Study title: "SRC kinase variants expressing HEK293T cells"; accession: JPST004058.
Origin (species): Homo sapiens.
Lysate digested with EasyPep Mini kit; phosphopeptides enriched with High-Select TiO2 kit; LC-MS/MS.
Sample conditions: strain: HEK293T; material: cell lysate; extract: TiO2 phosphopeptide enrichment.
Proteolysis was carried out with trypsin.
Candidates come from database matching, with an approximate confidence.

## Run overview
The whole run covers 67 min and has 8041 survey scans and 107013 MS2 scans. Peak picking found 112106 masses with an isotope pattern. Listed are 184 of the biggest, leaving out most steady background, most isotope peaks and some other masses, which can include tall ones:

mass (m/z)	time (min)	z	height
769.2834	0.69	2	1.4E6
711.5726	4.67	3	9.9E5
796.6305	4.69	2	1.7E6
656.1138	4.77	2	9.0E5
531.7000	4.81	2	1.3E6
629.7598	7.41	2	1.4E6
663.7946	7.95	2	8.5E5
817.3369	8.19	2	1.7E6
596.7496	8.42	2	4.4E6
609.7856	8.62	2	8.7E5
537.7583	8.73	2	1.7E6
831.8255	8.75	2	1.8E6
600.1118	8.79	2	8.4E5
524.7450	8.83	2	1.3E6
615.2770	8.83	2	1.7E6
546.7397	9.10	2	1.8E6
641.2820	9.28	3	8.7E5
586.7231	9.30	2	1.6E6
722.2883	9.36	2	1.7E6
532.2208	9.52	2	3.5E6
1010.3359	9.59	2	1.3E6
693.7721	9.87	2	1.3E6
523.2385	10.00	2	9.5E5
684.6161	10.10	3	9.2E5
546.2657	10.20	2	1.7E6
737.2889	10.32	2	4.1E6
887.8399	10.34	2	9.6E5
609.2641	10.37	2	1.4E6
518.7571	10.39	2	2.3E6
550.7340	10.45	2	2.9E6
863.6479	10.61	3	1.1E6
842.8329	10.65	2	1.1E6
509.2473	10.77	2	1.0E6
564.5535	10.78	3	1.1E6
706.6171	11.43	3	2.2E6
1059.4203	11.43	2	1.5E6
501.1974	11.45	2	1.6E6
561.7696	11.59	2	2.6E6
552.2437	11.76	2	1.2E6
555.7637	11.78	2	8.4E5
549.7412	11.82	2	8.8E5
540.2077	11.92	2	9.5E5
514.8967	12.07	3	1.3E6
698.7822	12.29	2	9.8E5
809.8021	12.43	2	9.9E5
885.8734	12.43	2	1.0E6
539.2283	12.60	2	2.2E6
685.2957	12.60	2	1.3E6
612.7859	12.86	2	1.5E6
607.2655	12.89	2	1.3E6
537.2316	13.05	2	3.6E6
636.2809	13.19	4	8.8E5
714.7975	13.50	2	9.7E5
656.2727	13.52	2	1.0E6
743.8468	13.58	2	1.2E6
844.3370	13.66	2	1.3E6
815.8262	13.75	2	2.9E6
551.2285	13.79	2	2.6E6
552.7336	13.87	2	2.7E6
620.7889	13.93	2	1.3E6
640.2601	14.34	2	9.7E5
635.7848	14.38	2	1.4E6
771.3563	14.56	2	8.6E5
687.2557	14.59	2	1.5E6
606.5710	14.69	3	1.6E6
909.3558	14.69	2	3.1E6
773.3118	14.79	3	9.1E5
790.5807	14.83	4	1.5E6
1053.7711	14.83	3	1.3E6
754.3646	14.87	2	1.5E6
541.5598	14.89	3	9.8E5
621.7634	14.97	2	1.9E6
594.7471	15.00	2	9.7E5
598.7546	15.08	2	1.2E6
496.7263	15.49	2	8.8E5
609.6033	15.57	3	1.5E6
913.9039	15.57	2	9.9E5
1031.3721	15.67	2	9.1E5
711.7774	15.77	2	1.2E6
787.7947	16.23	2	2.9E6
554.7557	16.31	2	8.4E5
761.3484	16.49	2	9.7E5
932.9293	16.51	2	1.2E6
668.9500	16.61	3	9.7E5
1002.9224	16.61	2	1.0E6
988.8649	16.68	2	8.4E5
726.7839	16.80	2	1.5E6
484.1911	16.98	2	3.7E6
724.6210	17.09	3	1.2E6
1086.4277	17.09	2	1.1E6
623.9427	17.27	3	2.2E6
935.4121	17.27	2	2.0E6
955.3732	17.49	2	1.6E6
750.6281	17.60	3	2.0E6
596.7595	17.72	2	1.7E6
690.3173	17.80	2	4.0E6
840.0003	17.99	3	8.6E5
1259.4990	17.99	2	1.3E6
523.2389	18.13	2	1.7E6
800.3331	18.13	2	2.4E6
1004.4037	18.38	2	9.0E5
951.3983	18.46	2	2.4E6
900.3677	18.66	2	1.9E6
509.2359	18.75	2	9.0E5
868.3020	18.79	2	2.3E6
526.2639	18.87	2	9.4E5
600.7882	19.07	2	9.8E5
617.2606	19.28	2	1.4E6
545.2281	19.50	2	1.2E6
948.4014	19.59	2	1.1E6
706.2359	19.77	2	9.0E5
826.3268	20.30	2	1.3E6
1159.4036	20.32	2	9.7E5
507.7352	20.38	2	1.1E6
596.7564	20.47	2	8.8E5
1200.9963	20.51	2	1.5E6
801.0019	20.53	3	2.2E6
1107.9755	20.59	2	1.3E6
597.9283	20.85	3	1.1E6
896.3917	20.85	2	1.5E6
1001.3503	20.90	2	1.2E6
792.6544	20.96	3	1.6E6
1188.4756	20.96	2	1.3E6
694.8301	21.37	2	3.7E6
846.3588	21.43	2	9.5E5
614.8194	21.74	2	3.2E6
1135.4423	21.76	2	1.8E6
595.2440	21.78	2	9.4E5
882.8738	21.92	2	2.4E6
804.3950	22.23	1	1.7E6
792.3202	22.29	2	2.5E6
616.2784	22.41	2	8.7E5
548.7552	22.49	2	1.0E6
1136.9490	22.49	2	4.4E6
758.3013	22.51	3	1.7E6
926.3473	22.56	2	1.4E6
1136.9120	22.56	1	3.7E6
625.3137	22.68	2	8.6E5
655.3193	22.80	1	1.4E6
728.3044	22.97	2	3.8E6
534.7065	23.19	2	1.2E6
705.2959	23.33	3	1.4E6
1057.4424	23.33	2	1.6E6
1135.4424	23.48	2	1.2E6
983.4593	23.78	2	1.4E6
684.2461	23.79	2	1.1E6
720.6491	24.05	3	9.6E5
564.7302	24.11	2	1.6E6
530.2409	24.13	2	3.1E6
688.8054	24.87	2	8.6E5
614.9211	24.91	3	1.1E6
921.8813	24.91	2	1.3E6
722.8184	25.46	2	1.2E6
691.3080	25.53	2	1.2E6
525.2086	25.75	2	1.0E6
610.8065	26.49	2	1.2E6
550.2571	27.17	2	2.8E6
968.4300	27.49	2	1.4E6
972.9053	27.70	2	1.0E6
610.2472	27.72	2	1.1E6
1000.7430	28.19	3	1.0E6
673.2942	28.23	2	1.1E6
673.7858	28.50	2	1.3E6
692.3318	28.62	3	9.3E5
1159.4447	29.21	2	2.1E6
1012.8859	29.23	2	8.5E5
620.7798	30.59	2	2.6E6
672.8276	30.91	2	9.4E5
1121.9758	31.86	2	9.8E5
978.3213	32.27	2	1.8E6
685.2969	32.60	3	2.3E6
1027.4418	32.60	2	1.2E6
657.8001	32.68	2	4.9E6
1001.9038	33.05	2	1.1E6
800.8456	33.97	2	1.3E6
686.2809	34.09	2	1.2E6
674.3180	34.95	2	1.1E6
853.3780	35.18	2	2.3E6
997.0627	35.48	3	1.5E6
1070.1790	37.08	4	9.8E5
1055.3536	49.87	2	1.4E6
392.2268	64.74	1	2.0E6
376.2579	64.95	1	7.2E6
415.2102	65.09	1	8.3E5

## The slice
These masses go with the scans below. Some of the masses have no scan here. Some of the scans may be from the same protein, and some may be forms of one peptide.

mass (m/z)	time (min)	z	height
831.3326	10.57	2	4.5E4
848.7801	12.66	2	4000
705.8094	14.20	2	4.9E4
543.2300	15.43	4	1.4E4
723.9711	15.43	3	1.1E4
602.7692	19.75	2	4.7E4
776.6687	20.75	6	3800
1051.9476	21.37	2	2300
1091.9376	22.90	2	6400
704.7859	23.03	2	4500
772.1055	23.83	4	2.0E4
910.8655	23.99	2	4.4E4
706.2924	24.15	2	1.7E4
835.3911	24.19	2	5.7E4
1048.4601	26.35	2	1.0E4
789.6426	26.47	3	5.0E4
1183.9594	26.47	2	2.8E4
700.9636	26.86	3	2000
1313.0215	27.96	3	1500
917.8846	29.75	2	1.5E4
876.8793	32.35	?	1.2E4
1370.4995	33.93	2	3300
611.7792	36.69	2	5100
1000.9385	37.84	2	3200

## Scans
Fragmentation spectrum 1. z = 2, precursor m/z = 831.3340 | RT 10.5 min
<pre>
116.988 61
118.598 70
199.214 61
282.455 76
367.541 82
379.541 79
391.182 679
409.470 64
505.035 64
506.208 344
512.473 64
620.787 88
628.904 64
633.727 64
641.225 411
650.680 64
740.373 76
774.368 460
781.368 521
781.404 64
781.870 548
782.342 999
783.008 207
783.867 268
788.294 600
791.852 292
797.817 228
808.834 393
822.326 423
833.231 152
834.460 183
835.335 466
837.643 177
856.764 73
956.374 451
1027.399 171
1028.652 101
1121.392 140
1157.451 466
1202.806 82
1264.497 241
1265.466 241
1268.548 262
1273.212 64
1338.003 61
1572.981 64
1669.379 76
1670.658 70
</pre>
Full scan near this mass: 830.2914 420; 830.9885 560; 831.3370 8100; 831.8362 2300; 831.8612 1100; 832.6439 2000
Best match: APQTY(+79.97)EKEEDEDK, probability 85%
From: AT-rich interactive domain-containing protein 1B (ARID1B, Q8NFD5)
Peaks accounted for: 391.182 is y3+ | 506.208 is y4+ | 641.225 is b5+ | 1027.399 is b8+ | 782.342 is parent-H3PO4++ | 822.326 is parent-H2O++

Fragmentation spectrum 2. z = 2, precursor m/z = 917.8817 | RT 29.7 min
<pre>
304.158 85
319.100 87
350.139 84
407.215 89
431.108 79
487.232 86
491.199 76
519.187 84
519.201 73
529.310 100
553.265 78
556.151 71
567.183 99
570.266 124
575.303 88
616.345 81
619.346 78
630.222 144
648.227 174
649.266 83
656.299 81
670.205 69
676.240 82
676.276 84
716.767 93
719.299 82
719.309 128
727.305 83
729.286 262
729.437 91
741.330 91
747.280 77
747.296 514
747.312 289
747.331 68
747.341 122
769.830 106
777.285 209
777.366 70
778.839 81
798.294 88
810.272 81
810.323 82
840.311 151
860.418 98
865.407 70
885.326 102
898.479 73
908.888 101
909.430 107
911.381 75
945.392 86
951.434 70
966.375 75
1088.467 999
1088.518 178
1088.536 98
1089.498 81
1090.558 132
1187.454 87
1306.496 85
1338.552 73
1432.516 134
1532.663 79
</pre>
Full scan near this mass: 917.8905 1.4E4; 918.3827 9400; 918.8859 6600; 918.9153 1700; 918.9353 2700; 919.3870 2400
Best match: AC(+57.02)ASEEVPTLTY(+79.97)EER, probability 98%
From: Leucine-zipper-like transcriptional regulator 1 (LZTR1, Q8N653)
Peaks accounted for: 304.158 is y2+ | 676.240 is y4+ | 777.285 is y5+ | 1088.467 is y8+ | 1532.663 is y12+ | 519.187 is b5+ | 648.227 is b6+ | 747.296 is b7+ | 945.392 is b9+ | 630.222 is b6-H2O+ | 729.286 is b7-H2O+ | 719.299 is a7+ | 908.888 is parent-H2O++

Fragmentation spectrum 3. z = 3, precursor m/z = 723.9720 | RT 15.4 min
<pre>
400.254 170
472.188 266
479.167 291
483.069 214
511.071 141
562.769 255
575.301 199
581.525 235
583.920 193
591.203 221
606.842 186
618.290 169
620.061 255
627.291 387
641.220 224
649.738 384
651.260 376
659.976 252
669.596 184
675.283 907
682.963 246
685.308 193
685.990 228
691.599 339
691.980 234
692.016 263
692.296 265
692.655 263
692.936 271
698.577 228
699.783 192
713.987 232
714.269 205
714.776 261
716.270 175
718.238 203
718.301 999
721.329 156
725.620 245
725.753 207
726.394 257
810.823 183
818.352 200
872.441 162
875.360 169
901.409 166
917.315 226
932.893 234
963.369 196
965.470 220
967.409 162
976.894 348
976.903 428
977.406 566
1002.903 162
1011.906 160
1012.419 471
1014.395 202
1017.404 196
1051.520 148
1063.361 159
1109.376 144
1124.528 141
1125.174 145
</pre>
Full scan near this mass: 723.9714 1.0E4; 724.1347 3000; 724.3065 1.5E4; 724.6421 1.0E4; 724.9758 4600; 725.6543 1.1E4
Best match: FASDDEHDEHDENGATGPVK, probability 90%
From: Lupus La protein (SSB, P05455)
Peaks accounted for: 400.254 is y4+ | 872.441 is y9+ | 1124.528 is y11+ | 562.769 is y11++ | 627.291 is y12++ | 875.360 is y16++ | 932.893 is y17++ | 1011.906 is y19++ | 917.315 is b8+ | 649.738 is b11++ | 1012.419 is b19++ | 618.290 is y12-H2O++ | 967.409 is y18-H2O++ | 1002.903 is y19-H2O++ | 718.301 is parent-NH3+++

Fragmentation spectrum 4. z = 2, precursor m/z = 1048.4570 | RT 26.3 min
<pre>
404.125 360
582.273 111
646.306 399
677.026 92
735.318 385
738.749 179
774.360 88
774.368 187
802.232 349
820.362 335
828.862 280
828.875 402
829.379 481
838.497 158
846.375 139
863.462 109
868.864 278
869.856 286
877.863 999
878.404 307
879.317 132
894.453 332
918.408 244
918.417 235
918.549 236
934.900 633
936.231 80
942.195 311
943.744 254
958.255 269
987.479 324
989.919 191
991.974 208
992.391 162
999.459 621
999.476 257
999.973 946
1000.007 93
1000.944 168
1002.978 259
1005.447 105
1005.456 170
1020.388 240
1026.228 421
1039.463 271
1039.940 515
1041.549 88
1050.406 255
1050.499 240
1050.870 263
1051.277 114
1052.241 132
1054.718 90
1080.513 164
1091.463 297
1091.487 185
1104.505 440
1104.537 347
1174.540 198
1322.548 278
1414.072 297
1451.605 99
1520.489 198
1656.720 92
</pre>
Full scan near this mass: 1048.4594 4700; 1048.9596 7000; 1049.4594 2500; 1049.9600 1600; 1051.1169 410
Best match: VELPS(+79.97)EEQVSGSQGPSEEK, probability 85%
From: A-kinase anchor protein 12 (AKAP12, Q02952)
Peaks accounted for: 646.306 is y6+ | 774.360 is y7+ | 918.417 is y9+ | 1005.447 is y10+ | 1104.505 is y11+ | 877.863 is y16++ | 992.391 is b8+ | 1091.463 is b9+ | 1322.548 is b12+ | 1656.720 is y16-H3PO4+ | 828.875 is y16-H3PO4++ | 868.864 is y16-H2O++ | 989.919 is y18-H2O++ | 1080.513 is b10-H3PO4+ | 999.476 is parent-H3PO4++ | 1039.463 is parent-H2O++ | 1039.940 is parent-NH3++ | 829.379 is y16-H3PO4++ M+1

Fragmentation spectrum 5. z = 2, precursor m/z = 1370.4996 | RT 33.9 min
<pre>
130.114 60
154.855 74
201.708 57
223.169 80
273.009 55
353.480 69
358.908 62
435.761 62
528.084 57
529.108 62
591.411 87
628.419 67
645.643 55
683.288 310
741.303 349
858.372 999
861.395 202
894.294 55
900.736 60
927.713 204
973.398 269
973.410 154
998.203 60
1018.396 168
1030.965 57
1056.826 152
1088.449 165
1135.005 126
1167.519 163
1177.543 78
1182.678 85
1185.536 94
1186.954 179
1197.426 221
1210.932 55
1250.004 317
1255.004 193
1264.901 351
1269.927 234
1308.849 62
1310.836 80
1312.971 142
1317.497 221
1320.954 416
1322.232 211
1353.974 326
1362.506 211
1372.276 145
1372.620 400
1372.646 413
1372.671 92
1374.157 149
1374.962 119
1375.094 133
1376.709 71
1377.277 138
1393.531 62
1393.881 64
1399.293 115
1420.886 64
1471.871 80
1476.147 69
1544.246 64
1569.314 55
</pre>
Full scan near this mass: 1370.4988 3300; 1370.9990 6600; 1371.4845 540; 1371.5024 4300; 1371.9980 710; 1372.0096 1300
Best match: GAYGGGYGGYDDY(+79.97)GGYNDGYGFGSDR, probability 35%; or GAYGGGYGGYDDYGGY(+79.97)NDGYGFGSDR, probability 10%; or GAYGGGYGGY(+79.97)DDYGGYNDGYGFGSDR, probability 10%
Same sequence; the site is what is uncertain.
From: Heterogeneous nuclear ribonucleoprotein H2 (HNRNPH2, P55795), if the peptide is right
Peaks accounted for (top candidate): 858.372 is y8+ | 973.398 is y9+ | 683.288 is b8+ | 1018.396 is b11+

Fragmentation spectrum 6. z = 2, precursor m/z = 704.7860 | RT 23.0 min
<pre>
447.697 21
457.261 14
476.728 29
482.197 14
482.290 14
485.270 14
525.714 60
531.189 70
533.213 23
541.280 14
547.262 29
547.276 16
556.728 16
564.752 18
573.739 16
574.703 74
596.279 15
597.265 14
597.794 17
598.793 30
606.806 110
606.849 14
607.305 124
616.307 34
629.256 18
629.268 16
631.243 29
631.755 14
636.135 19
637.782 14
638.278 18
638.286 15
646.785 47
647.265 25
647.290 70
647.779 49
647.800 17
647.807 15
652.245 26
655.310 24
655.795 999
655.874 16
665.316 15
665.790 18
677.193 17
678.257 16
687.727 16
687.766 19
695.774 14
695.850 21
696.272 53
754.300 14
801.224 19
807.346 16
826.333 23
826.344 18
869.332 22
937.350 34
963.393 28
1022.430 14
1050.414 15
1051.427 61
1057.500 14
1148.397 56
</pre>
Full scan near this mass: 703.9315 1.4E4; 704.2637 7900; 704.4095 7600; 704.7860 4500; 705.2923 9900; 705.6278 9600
Best match: FLSHS(+79.97)TDS(+79.97)LNK, probability 80%; or FLSHST(+79.97)DS(+79.97)LNK, probability 5%; or FLSHS(+79.97)T(+79.97)DSLNK, probability 5%
Same sequence; the site is what is uncertain.
From: A-kinase anchor protein 13 (AKAP13, Q12802)
Peaks accounted for (top candidate): 531.189 is y8++ | 631.243 is y10++ | 652.245 is b5+ | 1148.397 is b9+ | 574.703 is b9++ | 826.333 is y7-H3PO4+ | 963.393 is y8-H3PO4+ | 482.197 is y8-H3PO4++ | 655.310 is b6-H3PO4+ | 1050.414 is b9-H3PO4+ | 525.714 is b9-H3PO4++ | 655.795 is parent-H3PO4++ | 695.774 is parent-H2O++

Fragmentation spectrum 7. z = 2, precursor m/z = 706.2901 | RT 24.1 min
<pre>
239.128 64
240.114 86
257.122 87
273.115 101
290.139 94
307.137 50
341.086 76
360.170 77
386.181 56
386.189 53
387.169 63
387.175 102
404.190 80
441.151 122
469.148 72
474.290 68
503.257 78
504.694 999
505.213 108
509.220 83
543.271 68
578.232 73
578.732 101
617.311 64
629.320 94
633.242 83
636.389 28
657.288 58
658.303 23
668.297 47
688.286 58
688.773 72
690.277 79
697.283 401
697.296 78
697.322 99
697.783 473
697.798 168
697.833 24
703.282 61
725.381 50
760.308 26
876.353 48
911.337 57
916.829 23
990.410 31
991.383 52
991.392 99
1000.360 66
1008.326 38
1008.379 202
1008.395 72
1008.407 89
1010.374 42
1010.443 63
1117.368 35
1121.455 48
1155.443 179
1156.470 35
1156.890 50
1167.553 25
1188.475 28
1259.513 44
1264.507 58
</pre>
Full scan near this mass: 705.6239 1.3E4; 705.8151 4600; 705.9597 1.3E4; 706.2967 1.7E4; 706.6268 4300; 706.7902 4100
Best match: QQFPY(+79.97)GASYDR, probability 90%
From: AT-rich interactive domain-containing protein 1B (ARID1B, Q8NFD5)
Peaks accounted for: 668.297 is y6+ | 911.337 is y7+ | 1008.379 is y8+ | 504.694 is y8++ | 1155.443 is y9+ | 578.232 is y9++ | 257.122 is b2+ | 404.190 is b3+ | 273.115 is y2-NH3+ | 633.242 is y10-H2O++ | 386.181 is b3-H2O+ | 387.169 is b3-NH3+ | 657.288 is parent-H3PO4++ | 697.283 is parent-H2O++ | 697.783 is parent-NH3++ | 341.086 is int. PY(+79.97) | 469.148 is int. PY(+79.97)GA | 578.732 is y9++ M+1

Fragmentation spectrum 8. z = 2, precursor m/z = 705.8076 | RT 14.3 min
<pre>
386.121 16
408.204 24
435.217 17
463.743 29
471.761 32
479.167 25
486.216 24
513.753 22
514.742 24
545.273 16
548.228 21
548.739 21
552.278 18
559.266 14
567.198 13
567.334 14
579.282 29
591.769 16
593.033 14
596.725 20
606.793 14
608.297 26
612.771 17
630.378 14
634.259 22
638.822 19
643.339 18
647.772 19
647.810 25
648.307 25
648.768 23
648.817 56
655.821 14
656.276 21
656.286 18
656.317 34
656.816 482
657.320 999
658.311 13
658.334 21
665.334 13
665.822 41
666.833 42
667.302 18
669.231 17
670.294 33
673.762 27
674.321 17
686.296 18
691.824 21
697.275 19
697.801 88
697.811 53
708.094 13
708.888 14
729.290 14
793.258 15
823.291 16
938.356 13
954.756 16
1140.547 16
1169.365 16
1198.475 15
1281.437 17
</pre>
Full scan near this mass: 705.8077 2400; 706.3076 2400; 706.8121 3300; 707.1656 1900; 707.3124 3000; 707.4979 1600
Best match: ADS(+79.97)DRIQPSADR, probability 80%; or ADSDRIQPS(+79.97)ADR, probability 10%
Same sequence; the site is what is uncertain.
From: Pleckstrin homology domain-containing family O member 1 (PLEKHO1, Q53GL0)
Peaks accounted for (top candidate): 545.273 is y5+ | 471.761 is y8++ | 612.771 is y10++ | 670.294 is y11++ | 656.816 is parent-H3PO4++

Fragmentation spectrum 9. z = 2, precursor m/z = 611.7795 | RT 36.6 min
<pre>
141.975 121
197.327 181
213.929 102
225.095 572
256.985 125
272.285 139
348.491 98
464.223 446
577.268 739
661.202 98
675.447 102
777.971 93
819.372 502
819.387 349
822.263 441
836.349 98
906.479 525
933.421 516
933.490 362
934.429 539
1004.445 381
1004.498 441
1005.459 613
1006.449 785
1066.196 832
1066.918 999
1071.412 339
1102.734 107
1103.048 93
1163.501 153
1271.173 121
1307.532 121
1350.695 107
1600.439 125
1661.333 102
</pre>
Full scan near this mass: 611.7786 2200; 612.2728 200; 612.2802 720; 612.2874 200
Best match: AFADSSY(+79.97)LLR, probability 50%; or AFADSS(+79.97)YLLR, probability 20%; or AFADS(+79.97)SYLLR, probability 15%
Same sequence; the site is what is uncertain.
From: Zinc finger protein 768 (ZNF768, Q9H5H4)
Peaks accounted for (top candidate): 933.421 is y7+ | 1004.445 is y8+ | 822.263 is b7+ | 934.429 is y7+ M+1

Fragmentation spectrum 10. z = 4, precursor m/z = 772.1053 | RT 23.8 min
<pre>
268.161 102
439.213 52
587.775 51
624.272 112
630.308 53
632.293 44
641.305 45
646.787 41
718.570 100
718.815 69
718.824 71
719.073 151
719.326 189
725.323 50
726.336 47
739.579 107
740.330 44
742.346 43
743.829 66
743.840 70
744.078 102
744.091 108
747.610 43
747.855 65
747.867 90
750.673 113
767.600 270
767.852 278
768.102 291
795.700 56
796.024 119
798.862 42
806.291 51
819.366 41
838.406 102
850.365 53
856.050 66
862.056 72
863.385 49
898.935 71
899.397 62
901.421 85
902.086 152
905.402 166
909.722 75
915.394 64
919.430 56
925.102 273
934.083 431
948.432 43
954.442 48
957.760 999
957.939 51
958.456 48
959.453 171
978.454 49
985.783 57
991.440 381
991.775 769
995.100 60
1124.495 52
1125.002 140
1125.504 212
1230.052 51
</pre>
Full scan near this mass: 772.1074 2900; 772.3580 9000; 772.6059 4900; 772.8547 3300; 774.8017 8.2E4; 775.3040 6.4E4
Best match: LTASEQAHPQEPAESAHEPRLSAEY(+79.97)EK, probability 60%; or LTASEQAHPQEPAES(+79.97)AHEPRLSAEYEK, probability 20%; or LTASEQAHPQEPAESAHEPRLS(+79.97)AEYEK, probability 5%
Same sequence; the site is what is uncertain.
From: A-kinase anchor protein 12 (AKAP12, Q02952)
Peaks accounted for (top candidate): 806.291 is y6+ | 798.862 is y13++ | 863.385 is y14++ | 1124.495 is y19++ | 795.700 is y20+++ | 819.366 is y21+++ | 862.056 is y22+++ | 934.083 is y24+++ | 957.760 is y25+++ | 718.570 is y25++++ | 991.440 is y26+++ | 743.829 is y26++++ | 630.308 is b6+ | 838.406 is b8+ | 268.161 is b3-H2O+ | 587.775 is b11-H2O++ | 948.432 is b18-H2O++ | 747.610 is parent-H3PO4++++ | 767.600 is parent-H2O++++ | 767.852 is parent-NH3++++ | 718.815 is y25++++ M+1 | 718.824 is y25++++ M+1 | 719.073 is y25++++ M+2 | 719.326 is y25++++ M+3 | 744.078 is y26++++ M+1 | 747.855 is parent-H3PO4++++ M+1 | 747.867 is parent-H3PO4++++ M+1 | 768.102 is parent-NH3++++ M+1 | 991.775 is y26+++ M+1

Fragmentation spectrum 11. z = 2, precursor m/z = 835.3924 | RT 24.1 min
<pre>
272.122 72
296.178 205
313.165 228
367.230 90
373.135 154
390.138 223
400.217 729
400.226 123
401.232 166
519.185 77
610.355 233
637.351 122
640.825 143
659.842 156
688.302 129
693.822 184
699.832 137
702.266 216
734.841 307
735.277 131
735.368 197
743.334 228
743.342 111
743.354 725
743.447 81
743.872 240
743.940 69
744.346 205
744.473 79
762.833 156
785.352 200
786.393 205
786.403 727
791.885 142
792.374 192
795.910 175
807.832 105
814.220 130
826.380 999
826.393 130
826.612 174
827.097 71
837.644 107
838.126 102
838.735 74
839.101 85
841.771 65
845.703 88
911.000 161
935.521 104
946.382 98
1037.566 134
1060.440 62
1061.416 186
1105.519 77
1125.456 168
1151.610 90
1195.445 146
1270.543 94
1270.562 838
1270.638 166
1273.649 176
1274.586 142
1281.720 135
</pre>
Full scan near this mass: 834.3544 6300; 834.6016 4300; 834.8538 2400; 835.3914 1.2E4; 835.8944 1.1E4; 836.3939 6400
Best match: SPSKPLPEVTDEY(+79.97)K, probability 99%
From: Lupus La protein (SSB, P05455)
Peaks accounted for: 390.138 is y2+ | 519.185 is y3+ | 1060.440 is y8+ | 1270.562 is y10+ | 699.832 is y11++ | 743.342 is y12++ | 791.885 is y13++ | 272.122 is b3+ | 400.217 is b4+ | 610.355 is b6+ | 935.521 is b9+ | 1151.610 is b11+ | 640.825 is b12++ | 734.841 is y12-NH3++ | 786.403 is parent-H3PO4++ | 826.380 is parent-H2O++

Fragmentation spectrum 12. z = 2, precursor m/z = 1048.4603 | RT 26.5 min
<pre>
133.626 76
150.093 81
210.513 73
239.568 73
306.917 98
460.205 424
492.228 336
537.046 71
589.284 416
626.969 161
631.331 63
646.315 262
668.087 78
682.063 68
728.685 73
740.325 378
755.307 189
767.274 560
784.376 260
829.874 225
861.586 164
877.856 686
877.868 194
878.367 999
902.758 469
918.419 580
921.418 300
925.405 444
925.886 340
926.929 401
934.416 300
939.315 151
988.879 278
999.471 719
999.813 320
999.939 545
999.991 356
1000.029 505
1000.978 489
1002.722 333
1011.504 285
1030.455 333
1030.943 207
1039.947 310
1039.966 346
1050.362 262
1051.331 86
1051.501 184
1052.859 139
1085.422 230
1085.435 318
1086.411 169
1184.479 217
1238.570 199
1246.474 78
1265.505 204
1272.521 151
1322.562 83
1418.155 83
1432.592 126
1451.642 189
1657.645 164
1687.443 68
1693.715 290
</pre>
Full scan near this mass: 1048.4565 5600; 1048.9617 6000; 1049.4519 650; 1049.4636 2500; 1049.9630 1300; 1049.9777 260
Same precursor as scan 4 and at about the same time. A modification may sit on another residue here, which would move the fragments between the two sites. Recurring here: scan 4's b12+, y6+, y9+ and y16++.
Best match: VELPSEEQVS(+79.97)GSQGPSEEK, probability 95%
From: A-kinase anchor protein 12 (AKAP12, Q02952)
Peaks accounted for: 492.228 is y4+ | 589.284 is y5+ | 646.315 is y6+ | 918.419 is y9+ | 1085.422 is y10+ | 1184.479 is y11+ | 1657.645 is y15+ | 877.856 is y16++ | 934.416 is y17++ | 784.376 is b7+ | 1011.504 is b9+ | 1322.562 is b12+ | 925.405 is y17-H2O++ | 925.886 is y17-NH3++ | 1432.592 is b13-H2O+ | 999.471 is parent-H3PO4++ | 1039.947 is parent-NH3++

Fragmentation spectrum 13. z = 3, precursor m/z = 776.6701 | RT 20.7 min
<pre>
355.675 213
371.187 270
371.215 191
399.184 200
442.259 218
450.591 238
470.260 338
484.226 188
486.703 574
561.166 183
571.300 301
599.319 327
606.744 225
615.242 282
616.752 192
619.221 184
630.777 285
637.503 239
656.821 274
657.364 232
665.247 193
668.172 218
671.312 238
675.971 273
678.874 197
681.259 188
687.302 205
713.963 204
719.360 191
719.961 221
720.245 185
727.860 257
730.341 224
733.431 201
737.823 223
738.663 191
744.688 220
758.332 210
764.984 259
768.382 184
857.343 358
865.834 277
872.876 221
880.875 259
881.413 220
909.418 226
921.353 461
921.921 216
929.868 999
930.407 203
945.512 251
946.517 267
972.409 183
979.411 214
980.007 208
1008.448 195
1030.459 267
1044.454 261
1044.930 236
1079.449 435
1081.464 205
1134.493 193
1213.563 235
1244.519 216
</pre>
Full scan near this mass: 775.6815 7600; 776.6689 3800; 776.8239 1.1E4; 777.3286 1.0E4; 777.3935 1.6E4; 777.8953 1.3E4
Best match: GLAEVQQDGEAEEGATS(+79.97)DGEKK, probability 45%; or GLAEVQQDGEAEEGAT(+79.97)SDGEKK, probability 15%
Same sequence; the site is what is uncertain.
From: A-kinase anchor protein 12 (AKAP12, Q02952), if the peptide is right
Peaks accounted for (top candidate): 972.409 is y9+ | 486.703 is y9++ | 865.834 is y16++ | 929.868 is y17++ | 979.411 is y18++ | 1079.449 is y20++ | 719.961 is y20+++ | 371.187 is b4+ | 470.260 is b5+ | 606.744 is y11-H2O++ | 857.343 is y16-NH3++ | 880.875 is y17-H3PO4++ | 921.353 is y17-NH3++ | 930.407 is y18-H3PO4++ | 1030.459 is y20-H3PO4++ | 881.413 is b9-NH3+ | 1081.464 is b11-NH3+

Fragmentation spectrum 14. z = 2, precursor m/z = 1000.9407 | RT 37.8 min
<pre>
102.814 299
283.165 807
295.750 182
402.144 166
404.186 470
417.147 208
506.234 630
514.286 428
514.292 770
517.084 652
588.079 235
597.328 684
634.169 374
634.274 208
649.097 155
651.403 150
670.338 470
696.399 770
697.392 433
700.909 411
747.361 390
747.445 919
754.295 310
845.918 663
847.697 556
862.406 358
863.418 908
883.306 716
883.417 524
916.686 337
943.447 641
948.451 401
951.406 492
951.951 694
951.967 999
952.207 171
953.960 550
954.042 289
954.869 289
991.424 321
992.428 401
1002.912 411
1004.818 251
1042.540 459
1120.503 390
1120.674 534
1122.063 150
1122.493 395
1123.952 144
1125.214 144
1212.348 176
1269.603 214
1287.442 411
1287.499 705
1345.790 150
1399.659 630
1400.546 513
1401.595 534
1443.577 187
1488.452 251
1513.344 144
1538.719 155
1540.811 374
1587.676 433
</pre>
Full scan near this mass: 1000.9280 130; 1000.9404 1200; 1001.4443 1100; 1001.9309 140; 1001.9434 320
Best match: VDSLVS(+79.97)LSEEDLESDQR, probability 65%; or VDSLVSLS(+79.97)EEDLESDQR, probability 20%
Same sequence; the site is what is uncertain.
From: A-kinase anchor protein 13 (AKAP13, Q12802)
Peaks accounted for (top candidate): 634.274 is y5+ | 747.361 is y6+ | 862.406 is y7+ | 991.424 is y8+ | 951.406 is y16++ | 514.286 is b5+ | 696.399 is b7-H3PO4+ | 1269.603 is b12-H3PO4+ | 951.951 is parent-H3PO4++ | 992.428 is parent-NH3++

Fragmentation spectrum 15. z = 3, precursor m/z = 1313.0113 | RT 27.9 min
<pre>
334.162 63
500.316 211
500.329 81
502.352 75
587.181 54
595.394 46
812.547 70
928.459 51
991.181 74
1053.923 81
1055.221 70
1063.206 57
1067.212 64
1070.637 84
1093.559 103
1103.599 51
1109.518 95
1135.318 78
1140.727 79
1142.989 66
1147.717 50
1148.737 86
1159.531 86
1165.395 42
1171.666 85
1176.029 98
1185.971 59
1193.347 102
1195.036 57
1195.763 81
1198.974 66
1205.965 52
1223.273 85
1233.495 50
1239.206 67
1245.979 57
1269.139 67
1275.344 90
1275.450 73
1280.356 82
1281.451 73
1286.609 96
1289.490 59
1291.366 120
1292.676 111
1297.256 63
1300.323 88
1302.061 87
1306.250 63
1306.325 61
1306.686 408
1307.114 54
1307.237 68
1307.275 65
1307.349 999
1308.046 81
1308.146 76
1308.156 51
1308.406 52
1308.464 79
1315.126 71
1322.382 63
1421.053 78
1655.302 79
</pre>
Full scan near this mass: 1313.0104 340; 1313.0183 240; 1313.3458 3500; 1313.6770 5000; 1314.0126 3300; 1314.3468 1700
Best match: none found

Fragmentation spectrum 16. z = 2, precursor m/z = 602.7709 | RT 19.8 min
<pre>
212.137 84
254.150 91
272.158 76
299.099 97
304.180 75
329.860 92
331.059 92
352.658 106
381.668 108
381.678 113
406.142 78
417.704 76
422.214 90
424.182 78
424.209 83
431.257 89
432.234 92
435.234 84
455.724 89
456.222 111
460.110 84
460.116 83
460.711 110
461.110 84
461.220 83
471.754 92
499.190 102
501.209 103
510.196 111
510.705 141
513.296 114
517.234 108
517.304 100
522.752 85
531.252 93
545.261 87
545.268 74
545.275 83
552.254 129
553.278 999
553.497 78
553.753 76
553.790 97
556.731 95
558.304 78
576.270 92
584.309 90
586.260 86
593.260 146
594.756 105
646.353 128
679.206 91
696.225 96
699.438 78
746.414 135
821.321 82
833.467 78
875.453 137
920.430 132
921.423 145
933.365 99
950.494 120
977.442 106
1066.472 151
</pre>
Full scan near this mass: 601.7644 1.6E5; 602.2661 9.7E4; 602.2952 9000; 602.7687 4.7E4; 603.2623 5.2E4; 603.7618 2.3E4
Best match: unknown

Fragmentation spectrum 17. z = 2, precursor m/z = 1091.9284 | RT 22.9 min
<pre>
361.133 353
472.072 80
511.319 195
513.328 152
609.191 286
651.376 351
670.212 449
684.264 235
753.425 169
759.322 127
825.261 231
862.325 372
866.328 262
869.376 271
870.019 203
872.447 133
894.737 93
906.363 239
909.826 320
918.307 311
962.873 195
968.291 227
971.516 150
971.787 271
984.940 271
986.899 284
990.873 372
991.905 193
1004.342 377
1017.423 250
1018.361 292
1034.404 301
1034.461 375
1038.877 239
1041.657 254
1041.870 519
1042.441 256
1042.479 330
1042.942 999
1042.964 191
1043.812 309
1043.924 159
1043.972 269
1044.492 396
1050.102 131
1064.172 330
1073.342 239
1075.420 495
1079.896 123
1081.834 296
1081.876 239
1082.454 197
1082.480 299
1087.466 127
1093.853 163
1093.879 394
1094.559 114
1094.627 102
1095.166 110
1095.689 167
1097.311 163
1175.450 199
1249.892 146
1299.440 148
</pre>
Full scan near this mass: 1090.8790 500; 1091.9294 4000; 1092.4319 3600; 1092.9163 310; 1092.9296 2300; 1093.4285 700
Best match: YRS(+79.97)QS(+79.97)GEDESMNQPGPIK, probability 45%; or YRSQS(+79.97)GEDES(+79.97)MNQPGPIK, probability 5%; or YRS(+79.97)QSGEDES(+79.97)MNQPGPIK, probability 5%
Same sequence; the site is what is uncertain.
From: Peroxisomal ATPase PEX1 (PEX1, O43933), if the peptide is right
Peaks accounted for (top candidate): 511.319 is y5+ | 753.425 is y7+ | 971.516 is y9+ | 968.291 is b7+ | 1042.942 is parent-H3PO4++

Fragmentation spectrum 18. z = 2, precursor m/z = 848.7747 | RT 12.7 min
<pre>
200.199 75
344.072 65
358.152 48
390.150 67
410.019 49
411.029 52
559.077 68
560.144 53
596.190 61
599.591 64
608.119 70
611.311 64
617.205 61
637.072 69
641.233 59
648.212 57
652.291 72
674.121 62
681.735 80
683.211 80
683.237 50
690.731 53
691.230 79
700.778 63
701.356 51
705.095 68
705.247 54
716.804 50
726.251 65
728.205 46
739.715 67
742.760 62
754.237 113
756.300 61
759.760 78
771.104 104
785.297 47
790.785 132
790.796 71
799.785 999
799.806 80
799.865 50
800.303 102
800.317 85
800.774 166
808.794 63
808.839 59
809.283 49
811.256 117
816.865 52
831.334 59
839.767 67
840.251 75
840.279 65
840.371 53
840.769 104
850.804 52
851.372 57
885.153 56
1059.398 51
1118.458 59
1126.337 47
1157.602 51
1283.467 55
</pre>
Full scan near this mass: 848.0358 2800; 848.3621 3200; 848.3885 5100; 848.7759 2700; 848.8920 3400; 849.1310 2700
Best match: FAS(+79.97)DDEHDEHDENG, probability 75%
From: Lupus La protein (SSB, P05455), if the peptide is right
Peaks accounted for: 739.715 is y12++ | 1126.337 is b9+ | 754.237 is b12++ | 811.256 is b13++ | 683.237 is y6-NH3+ | 690.731 is y12-H3PO4++ | 726.251 is y13-H3PO4++ | 705.247 is b12-H3PO4++ | 799.785 is parent-H3PO4++ | 839.767 is parent-H2O++ | 840.251 is parent-NH3++ | 691.230 is y12-H3PO4++ M+1

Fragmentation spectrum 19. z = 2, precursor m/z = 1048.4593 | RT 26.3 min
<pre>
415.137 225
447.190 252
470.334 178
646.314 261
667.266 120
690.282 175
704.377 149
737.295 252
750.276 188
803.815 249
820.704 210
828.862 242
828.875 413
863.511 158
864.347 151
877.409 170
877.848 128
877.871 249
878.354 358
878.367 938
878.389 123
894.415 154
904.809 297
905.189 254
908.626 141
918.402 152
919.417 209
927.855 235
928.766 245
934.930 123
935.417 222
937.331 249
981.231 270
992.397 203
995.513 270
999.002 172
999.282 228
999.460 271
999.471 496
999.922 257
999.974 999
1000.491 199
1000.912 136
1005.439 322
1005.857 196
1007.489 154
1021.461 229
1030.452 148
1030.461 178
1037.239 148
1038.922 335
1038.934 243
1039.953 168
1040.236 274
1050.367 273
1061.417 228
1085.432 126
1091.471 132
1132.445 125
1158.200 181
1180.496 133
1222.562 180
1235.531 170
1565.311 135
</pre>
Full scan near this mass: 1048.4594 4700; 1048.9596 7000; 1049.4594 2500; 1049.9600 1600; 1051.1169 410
Best match: VELPS(+79.97)EEQVSGSQGPSEEK, probability 45%; or VELPSEEQVS(+79.97)GSQGPSEEK, probability 5%
Same sequence; the site is what is uncertain.
From: A-kinase anchor protein 12 (AKAP12, Q02952), if the peptide is right
Peaks accounted for (top candidate): 646.314 is y6+ | 918.402 is y9+ | 1005.439 is y10+ | 877.871 is y16++ | 864.347 is b7+ | 992.397 is b8+ | 1091.471 is b9+ | 1235.531 is b11+ | 828.875 is y16-H3PO4++ | 894.415 is b8-H3PO4+ | 999.471 is parent-H3PO4++ | 1039.953 is parent-NH3++ | 999.974 is parent-H3PO4++ M+1

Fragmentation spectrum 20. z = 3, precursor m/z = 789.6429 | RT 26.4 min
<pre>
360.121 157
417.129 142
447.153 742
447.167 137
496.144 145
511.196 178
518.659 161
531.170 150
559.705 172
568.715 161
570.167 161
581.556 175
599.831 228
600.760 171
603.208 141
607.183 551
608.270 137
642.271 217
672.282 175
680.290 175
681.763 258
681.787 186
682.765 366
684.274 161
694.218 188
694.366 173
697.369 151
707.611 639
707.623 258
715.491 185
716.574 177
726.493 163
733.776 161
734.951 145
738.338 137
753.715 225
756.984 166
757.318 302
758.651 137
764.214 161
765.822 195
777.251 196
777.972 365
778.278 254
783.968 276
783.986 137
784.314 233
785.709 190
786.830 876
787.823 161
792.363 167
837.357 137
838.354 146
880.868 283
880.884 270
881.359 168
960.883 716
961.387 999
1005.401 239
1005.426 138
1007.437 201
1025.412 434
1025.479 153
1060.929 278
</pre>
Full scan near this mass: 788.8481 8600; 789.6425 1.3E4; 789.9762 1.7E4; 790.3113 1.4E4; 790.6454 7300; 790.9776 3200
Best match: DMAEC(+57.02)STPLPEDC(+57.02)S(+79.97)PTHSPR, probability 90%; or DMAEC(+57.02)STPLPEDC(+57.02)SPTHS(+79.97)PR, probability 5%
Same sequence; the site is what is uncertain.
From: A-kinase anchor protein 13 (AKAP13, Q12802)
Peaks accounted for (top candidate): 694.366 is y6+ | 511.196 is y8++ | 568.715 is y9++ | 681.763 is y11++ | 786.830 is y13++ | 837.357 is y14++ | 880.868 is y15++ | 960.883 is y16++ | 1025.412 is y17++ | 1060.929 is y18++ | 707.623 is y18+++ | 447.153 is b4+ | 607.183 is b5+ | 694.218 is b6+ | 1005.401 is b9+ | 559.705 is y9-H2O++ | 777.251 is b7-H2O+ | 756.984 is parent-H3PO4+++ | 783.968 is parent-NH3+++ | 757.318 is parent-H3PO4+++ M+1 | 961.387 is y16++ M+1

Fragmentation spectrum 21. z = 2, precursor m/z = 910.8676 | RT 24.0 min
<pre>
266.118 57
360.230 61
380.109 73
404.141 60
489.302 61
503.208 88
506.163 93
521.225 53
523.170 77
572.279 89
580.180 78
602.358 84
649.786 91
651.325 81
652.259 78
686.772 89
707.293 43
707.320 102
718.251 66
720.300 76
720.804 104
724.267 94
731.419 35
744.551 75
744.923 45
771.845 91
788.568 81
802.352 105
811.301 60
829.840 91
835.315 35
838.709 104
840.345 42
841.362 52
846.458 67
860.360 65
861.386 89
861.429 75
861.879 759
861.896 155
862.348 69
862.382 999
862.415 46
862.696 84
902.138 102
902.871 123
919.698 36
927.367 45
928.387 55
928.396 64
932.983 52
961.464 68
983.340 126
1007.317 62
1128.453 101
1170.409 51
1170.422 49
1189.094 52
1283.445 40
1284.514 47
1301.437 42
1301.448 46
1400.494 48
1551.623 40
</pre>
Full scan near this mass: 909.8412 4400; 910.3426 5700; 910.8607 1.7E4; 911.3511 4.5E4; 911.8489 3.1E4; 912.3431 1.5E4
Best match: YEDDGIS(+79.97)DDEIEGKR, probability 99%
From: Lysine-specific demethylase 2A (KDM2A, Q9Y2K7)
Peaks accounted for: 360.230 is y3+ | 602.358 is y5+ | 961.464 is y8+ | 1128.453 is y9+ | 649.786 is y11++ | 707.293 is y12++ | 523.170 is b4+ | 580.180 is b5+ | 572.279 is y10-H3PO4++ | 861.879 is parent-H3PO4++ | 862.382 is parent-H3PO4++ M+1

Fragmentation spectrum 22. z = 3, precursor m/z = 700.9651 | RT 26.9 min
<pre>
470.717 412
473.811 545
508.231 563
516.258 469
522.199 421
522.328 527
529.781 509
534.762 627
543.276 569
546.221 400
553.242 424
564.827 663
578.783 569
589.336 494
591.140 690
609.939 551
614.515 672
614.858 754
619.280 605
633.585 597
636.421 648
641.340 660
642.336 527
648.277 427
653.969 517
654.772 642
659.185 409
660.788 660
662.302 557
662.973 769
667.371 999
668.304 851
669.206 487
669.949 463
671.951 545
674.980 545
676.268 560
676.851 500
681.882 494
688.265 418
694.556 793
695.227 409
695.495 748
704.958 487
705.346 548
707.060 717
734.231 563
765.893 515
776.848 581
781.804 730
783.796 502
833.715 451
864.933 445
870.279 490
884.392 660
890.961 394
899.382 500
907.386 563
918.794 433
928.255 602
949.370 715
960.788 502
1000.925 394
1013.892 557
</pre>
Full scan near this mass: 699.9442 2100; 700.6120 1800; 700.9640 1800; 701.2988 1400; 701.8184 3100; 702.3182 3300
Best match: SAES(+79.97)PTS(+79.97)PVTSETGSTFKK, probability 30%; or S(+79.97)AES(+79.97)PTSPVTSETGSTFKK, probability 10%; or SAES(+79.97)PT(+79.97)SPVTSETGSTFKK, probability 5%; or SAESPT(+79.97)S(+79.97)PVTSETGSTFKK, probability 5%
Same sequence; the site is what is uncertain.
From: A-kinase anchor protein 12 (AKAP12, Q02952), if the peptide is right
Peaks accounted for (top candidate): 667.371 is y6+ | 543.276 is y10++ | 641.340 is y12++ | 907.386 is y16++ | 648.277 is y17+++ | 671.951 is y18+++ | 534.762 is y10-NH3++ | 668.304 is parent-H3PO4+++

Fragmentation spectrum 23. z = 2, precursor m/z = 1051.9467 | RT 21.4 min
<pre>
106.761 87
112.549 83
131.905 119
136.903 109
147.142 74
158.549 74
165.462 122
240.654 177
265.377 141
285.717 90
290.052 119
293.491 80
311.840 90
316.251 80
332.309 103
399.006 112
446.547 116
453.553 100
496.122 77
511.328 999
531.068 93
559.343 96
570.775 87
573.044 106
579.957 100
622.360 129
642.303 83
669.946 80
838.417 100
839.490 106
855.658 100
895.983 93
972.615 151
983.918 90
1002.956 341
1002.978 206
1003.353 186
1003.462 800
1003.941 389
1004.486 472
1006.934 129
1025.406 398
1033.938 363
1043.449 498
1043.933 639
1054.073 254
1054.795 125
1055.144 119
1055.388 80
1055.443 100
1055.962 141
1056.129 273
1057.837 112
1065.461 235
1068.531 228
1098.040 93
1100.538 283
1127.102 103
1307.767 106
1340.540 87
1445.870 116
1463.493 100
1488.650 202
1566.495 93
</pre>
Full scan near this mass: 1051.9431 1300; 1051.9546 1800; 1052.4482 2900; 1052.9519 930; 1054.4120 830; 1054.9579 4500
Best match: YRS(+79.97)QSGEDESMNQPGPIK, probability 45%; or YRSQS(+79.97)GEDESMNQPGPIK, probability 15%
Same sequence; the site is what is uncertain.
From: Peroxisomal ATPase PEX1 (PEX1, O43933), if the peptide is right
Peaks accounted for (top candidate): 511.328 is y5+ | 1100.538 is y10+ | 1488.650 is y14+ | 1003.353 is b8+ | 622.360 is y6-NH3+ | 1002.956 is parent-H3PO4++ | 1043.449 is parent-NH3++ | 1003.462 is parent-H3PO4++ M+1

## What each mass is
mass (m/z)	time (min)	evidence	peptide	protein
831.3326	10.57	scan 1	APQTY(+79.97)EKEEDEDK	ARID1B
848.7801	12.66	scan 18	FAS(+79.97)DDEHDEHDENG (uncertain)	SSB, if the peptide is right
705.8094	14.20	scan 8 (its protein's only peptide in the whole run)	ADS(+79.97)DRIQPSADR (site uncertain)	PLEKHO1 (rests on one peptide)
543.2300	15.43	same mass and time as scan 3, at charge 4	FASDDEHDEHDENGATGPVK	SSB
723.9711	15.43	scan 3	FASDDEHDEHDENGATGPVK	SSB
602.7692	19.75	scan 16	unknown	-
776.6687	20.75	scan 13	GLAEVQQDGEAEEGATS(+79.97)DGEKK (only a guess)	AKAP12, if the peptide is right
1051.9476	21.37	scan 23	YRS(+79.97)QSGEDESMNQPGPIK (only a guess)	PEX1, if the peptide is right
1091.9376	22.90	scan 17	YRS(+79.97)QS(+79.97)GEDESMNQPGPIK (only a guess)	PEX1, if the peptide is right
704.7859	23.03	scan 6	FLSHS(+79.97)TDS(+79.97)LNK (site uncertain)	AKAP13
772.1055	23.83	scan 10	LTASEQAHPQEPAESAHEPRLSAEY(+79.97)EK (site uncertain)	AKAP12
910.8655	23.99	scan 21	YEDDGIS(+79.97)DDEIEGKR	KDM2A
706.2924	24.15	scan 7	QQFPY(+79.97)GASYDR	ARID1B
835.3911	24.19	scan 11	SPSKPLPEVTDEY(+79.97)K	SSB
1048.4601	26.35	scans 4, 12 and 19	VELPSEEQVS(+79.97)GSQGPSEEK	AKAP12
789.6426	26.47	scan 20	DMAEC(+57.02)STPLPEDC(+57.02)S(+79.97)PTHSPR (site uncertain)	AKAP13
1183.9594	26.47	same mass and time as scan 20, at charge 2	DMAEC(+57.02)STPLPEDC(+57.02)S(+79.97)PTHSPR (site uncertain)	AKAP13
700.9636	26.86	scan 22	SAES(+79.97)PTS(+79.97)PVTSETGSTFKK (only a guess)	AKAP12, if the peptide is right
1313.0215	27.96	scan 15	unknown	-
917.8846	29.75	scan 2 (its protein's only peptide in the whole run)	AC(+57.02)ASEEVPTLTY(+79.97)EER	LZTR1 (rests on one peptide)
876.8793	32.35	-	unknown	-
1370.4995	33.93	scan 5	GAYGGGYGGYDDY(+79.97)GGYNDGYGFGSDR (only a guess)	HNRNPH2, if the peptide is right
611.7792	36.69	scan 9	AFADSSY(+79.97)LLR (site uncertain)	ZNF768
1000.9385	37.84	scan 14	VDSLVS(+79.97)LSEEDLESDQR (site uncertain)	AKAP13

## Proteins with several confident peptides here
- Scans 1 and 7: 2 peptides of AT-rich interactive domain-containing protein 1B (ARID1B, Q8NFD5). These scans cover residues 1397-1407 and 2061-2073 of its 2319 residues.
- Scans 3 and 11: 2 peptides of Lupus La protein (SSB, P05455). These scans cover residues 92-105 and 364-383 of its 408 residues. Scan 18 may belong here too.
- Scans 4, 10 and 12: 2 peptides of A-kinase anchor protein 12 (AKAP12, Q02952). These scans cover residues 350-395 of its 1782 residues. Scans 13, 19 and 22 may belong here too.
- Scans 6, 14 and 20: 3 peptides of A-kinase anchor protein 13 (AKAP13, Q12802). These scans cover residues 1640-1656, 1925-1935 and 2385-2404 of its 2813 residues.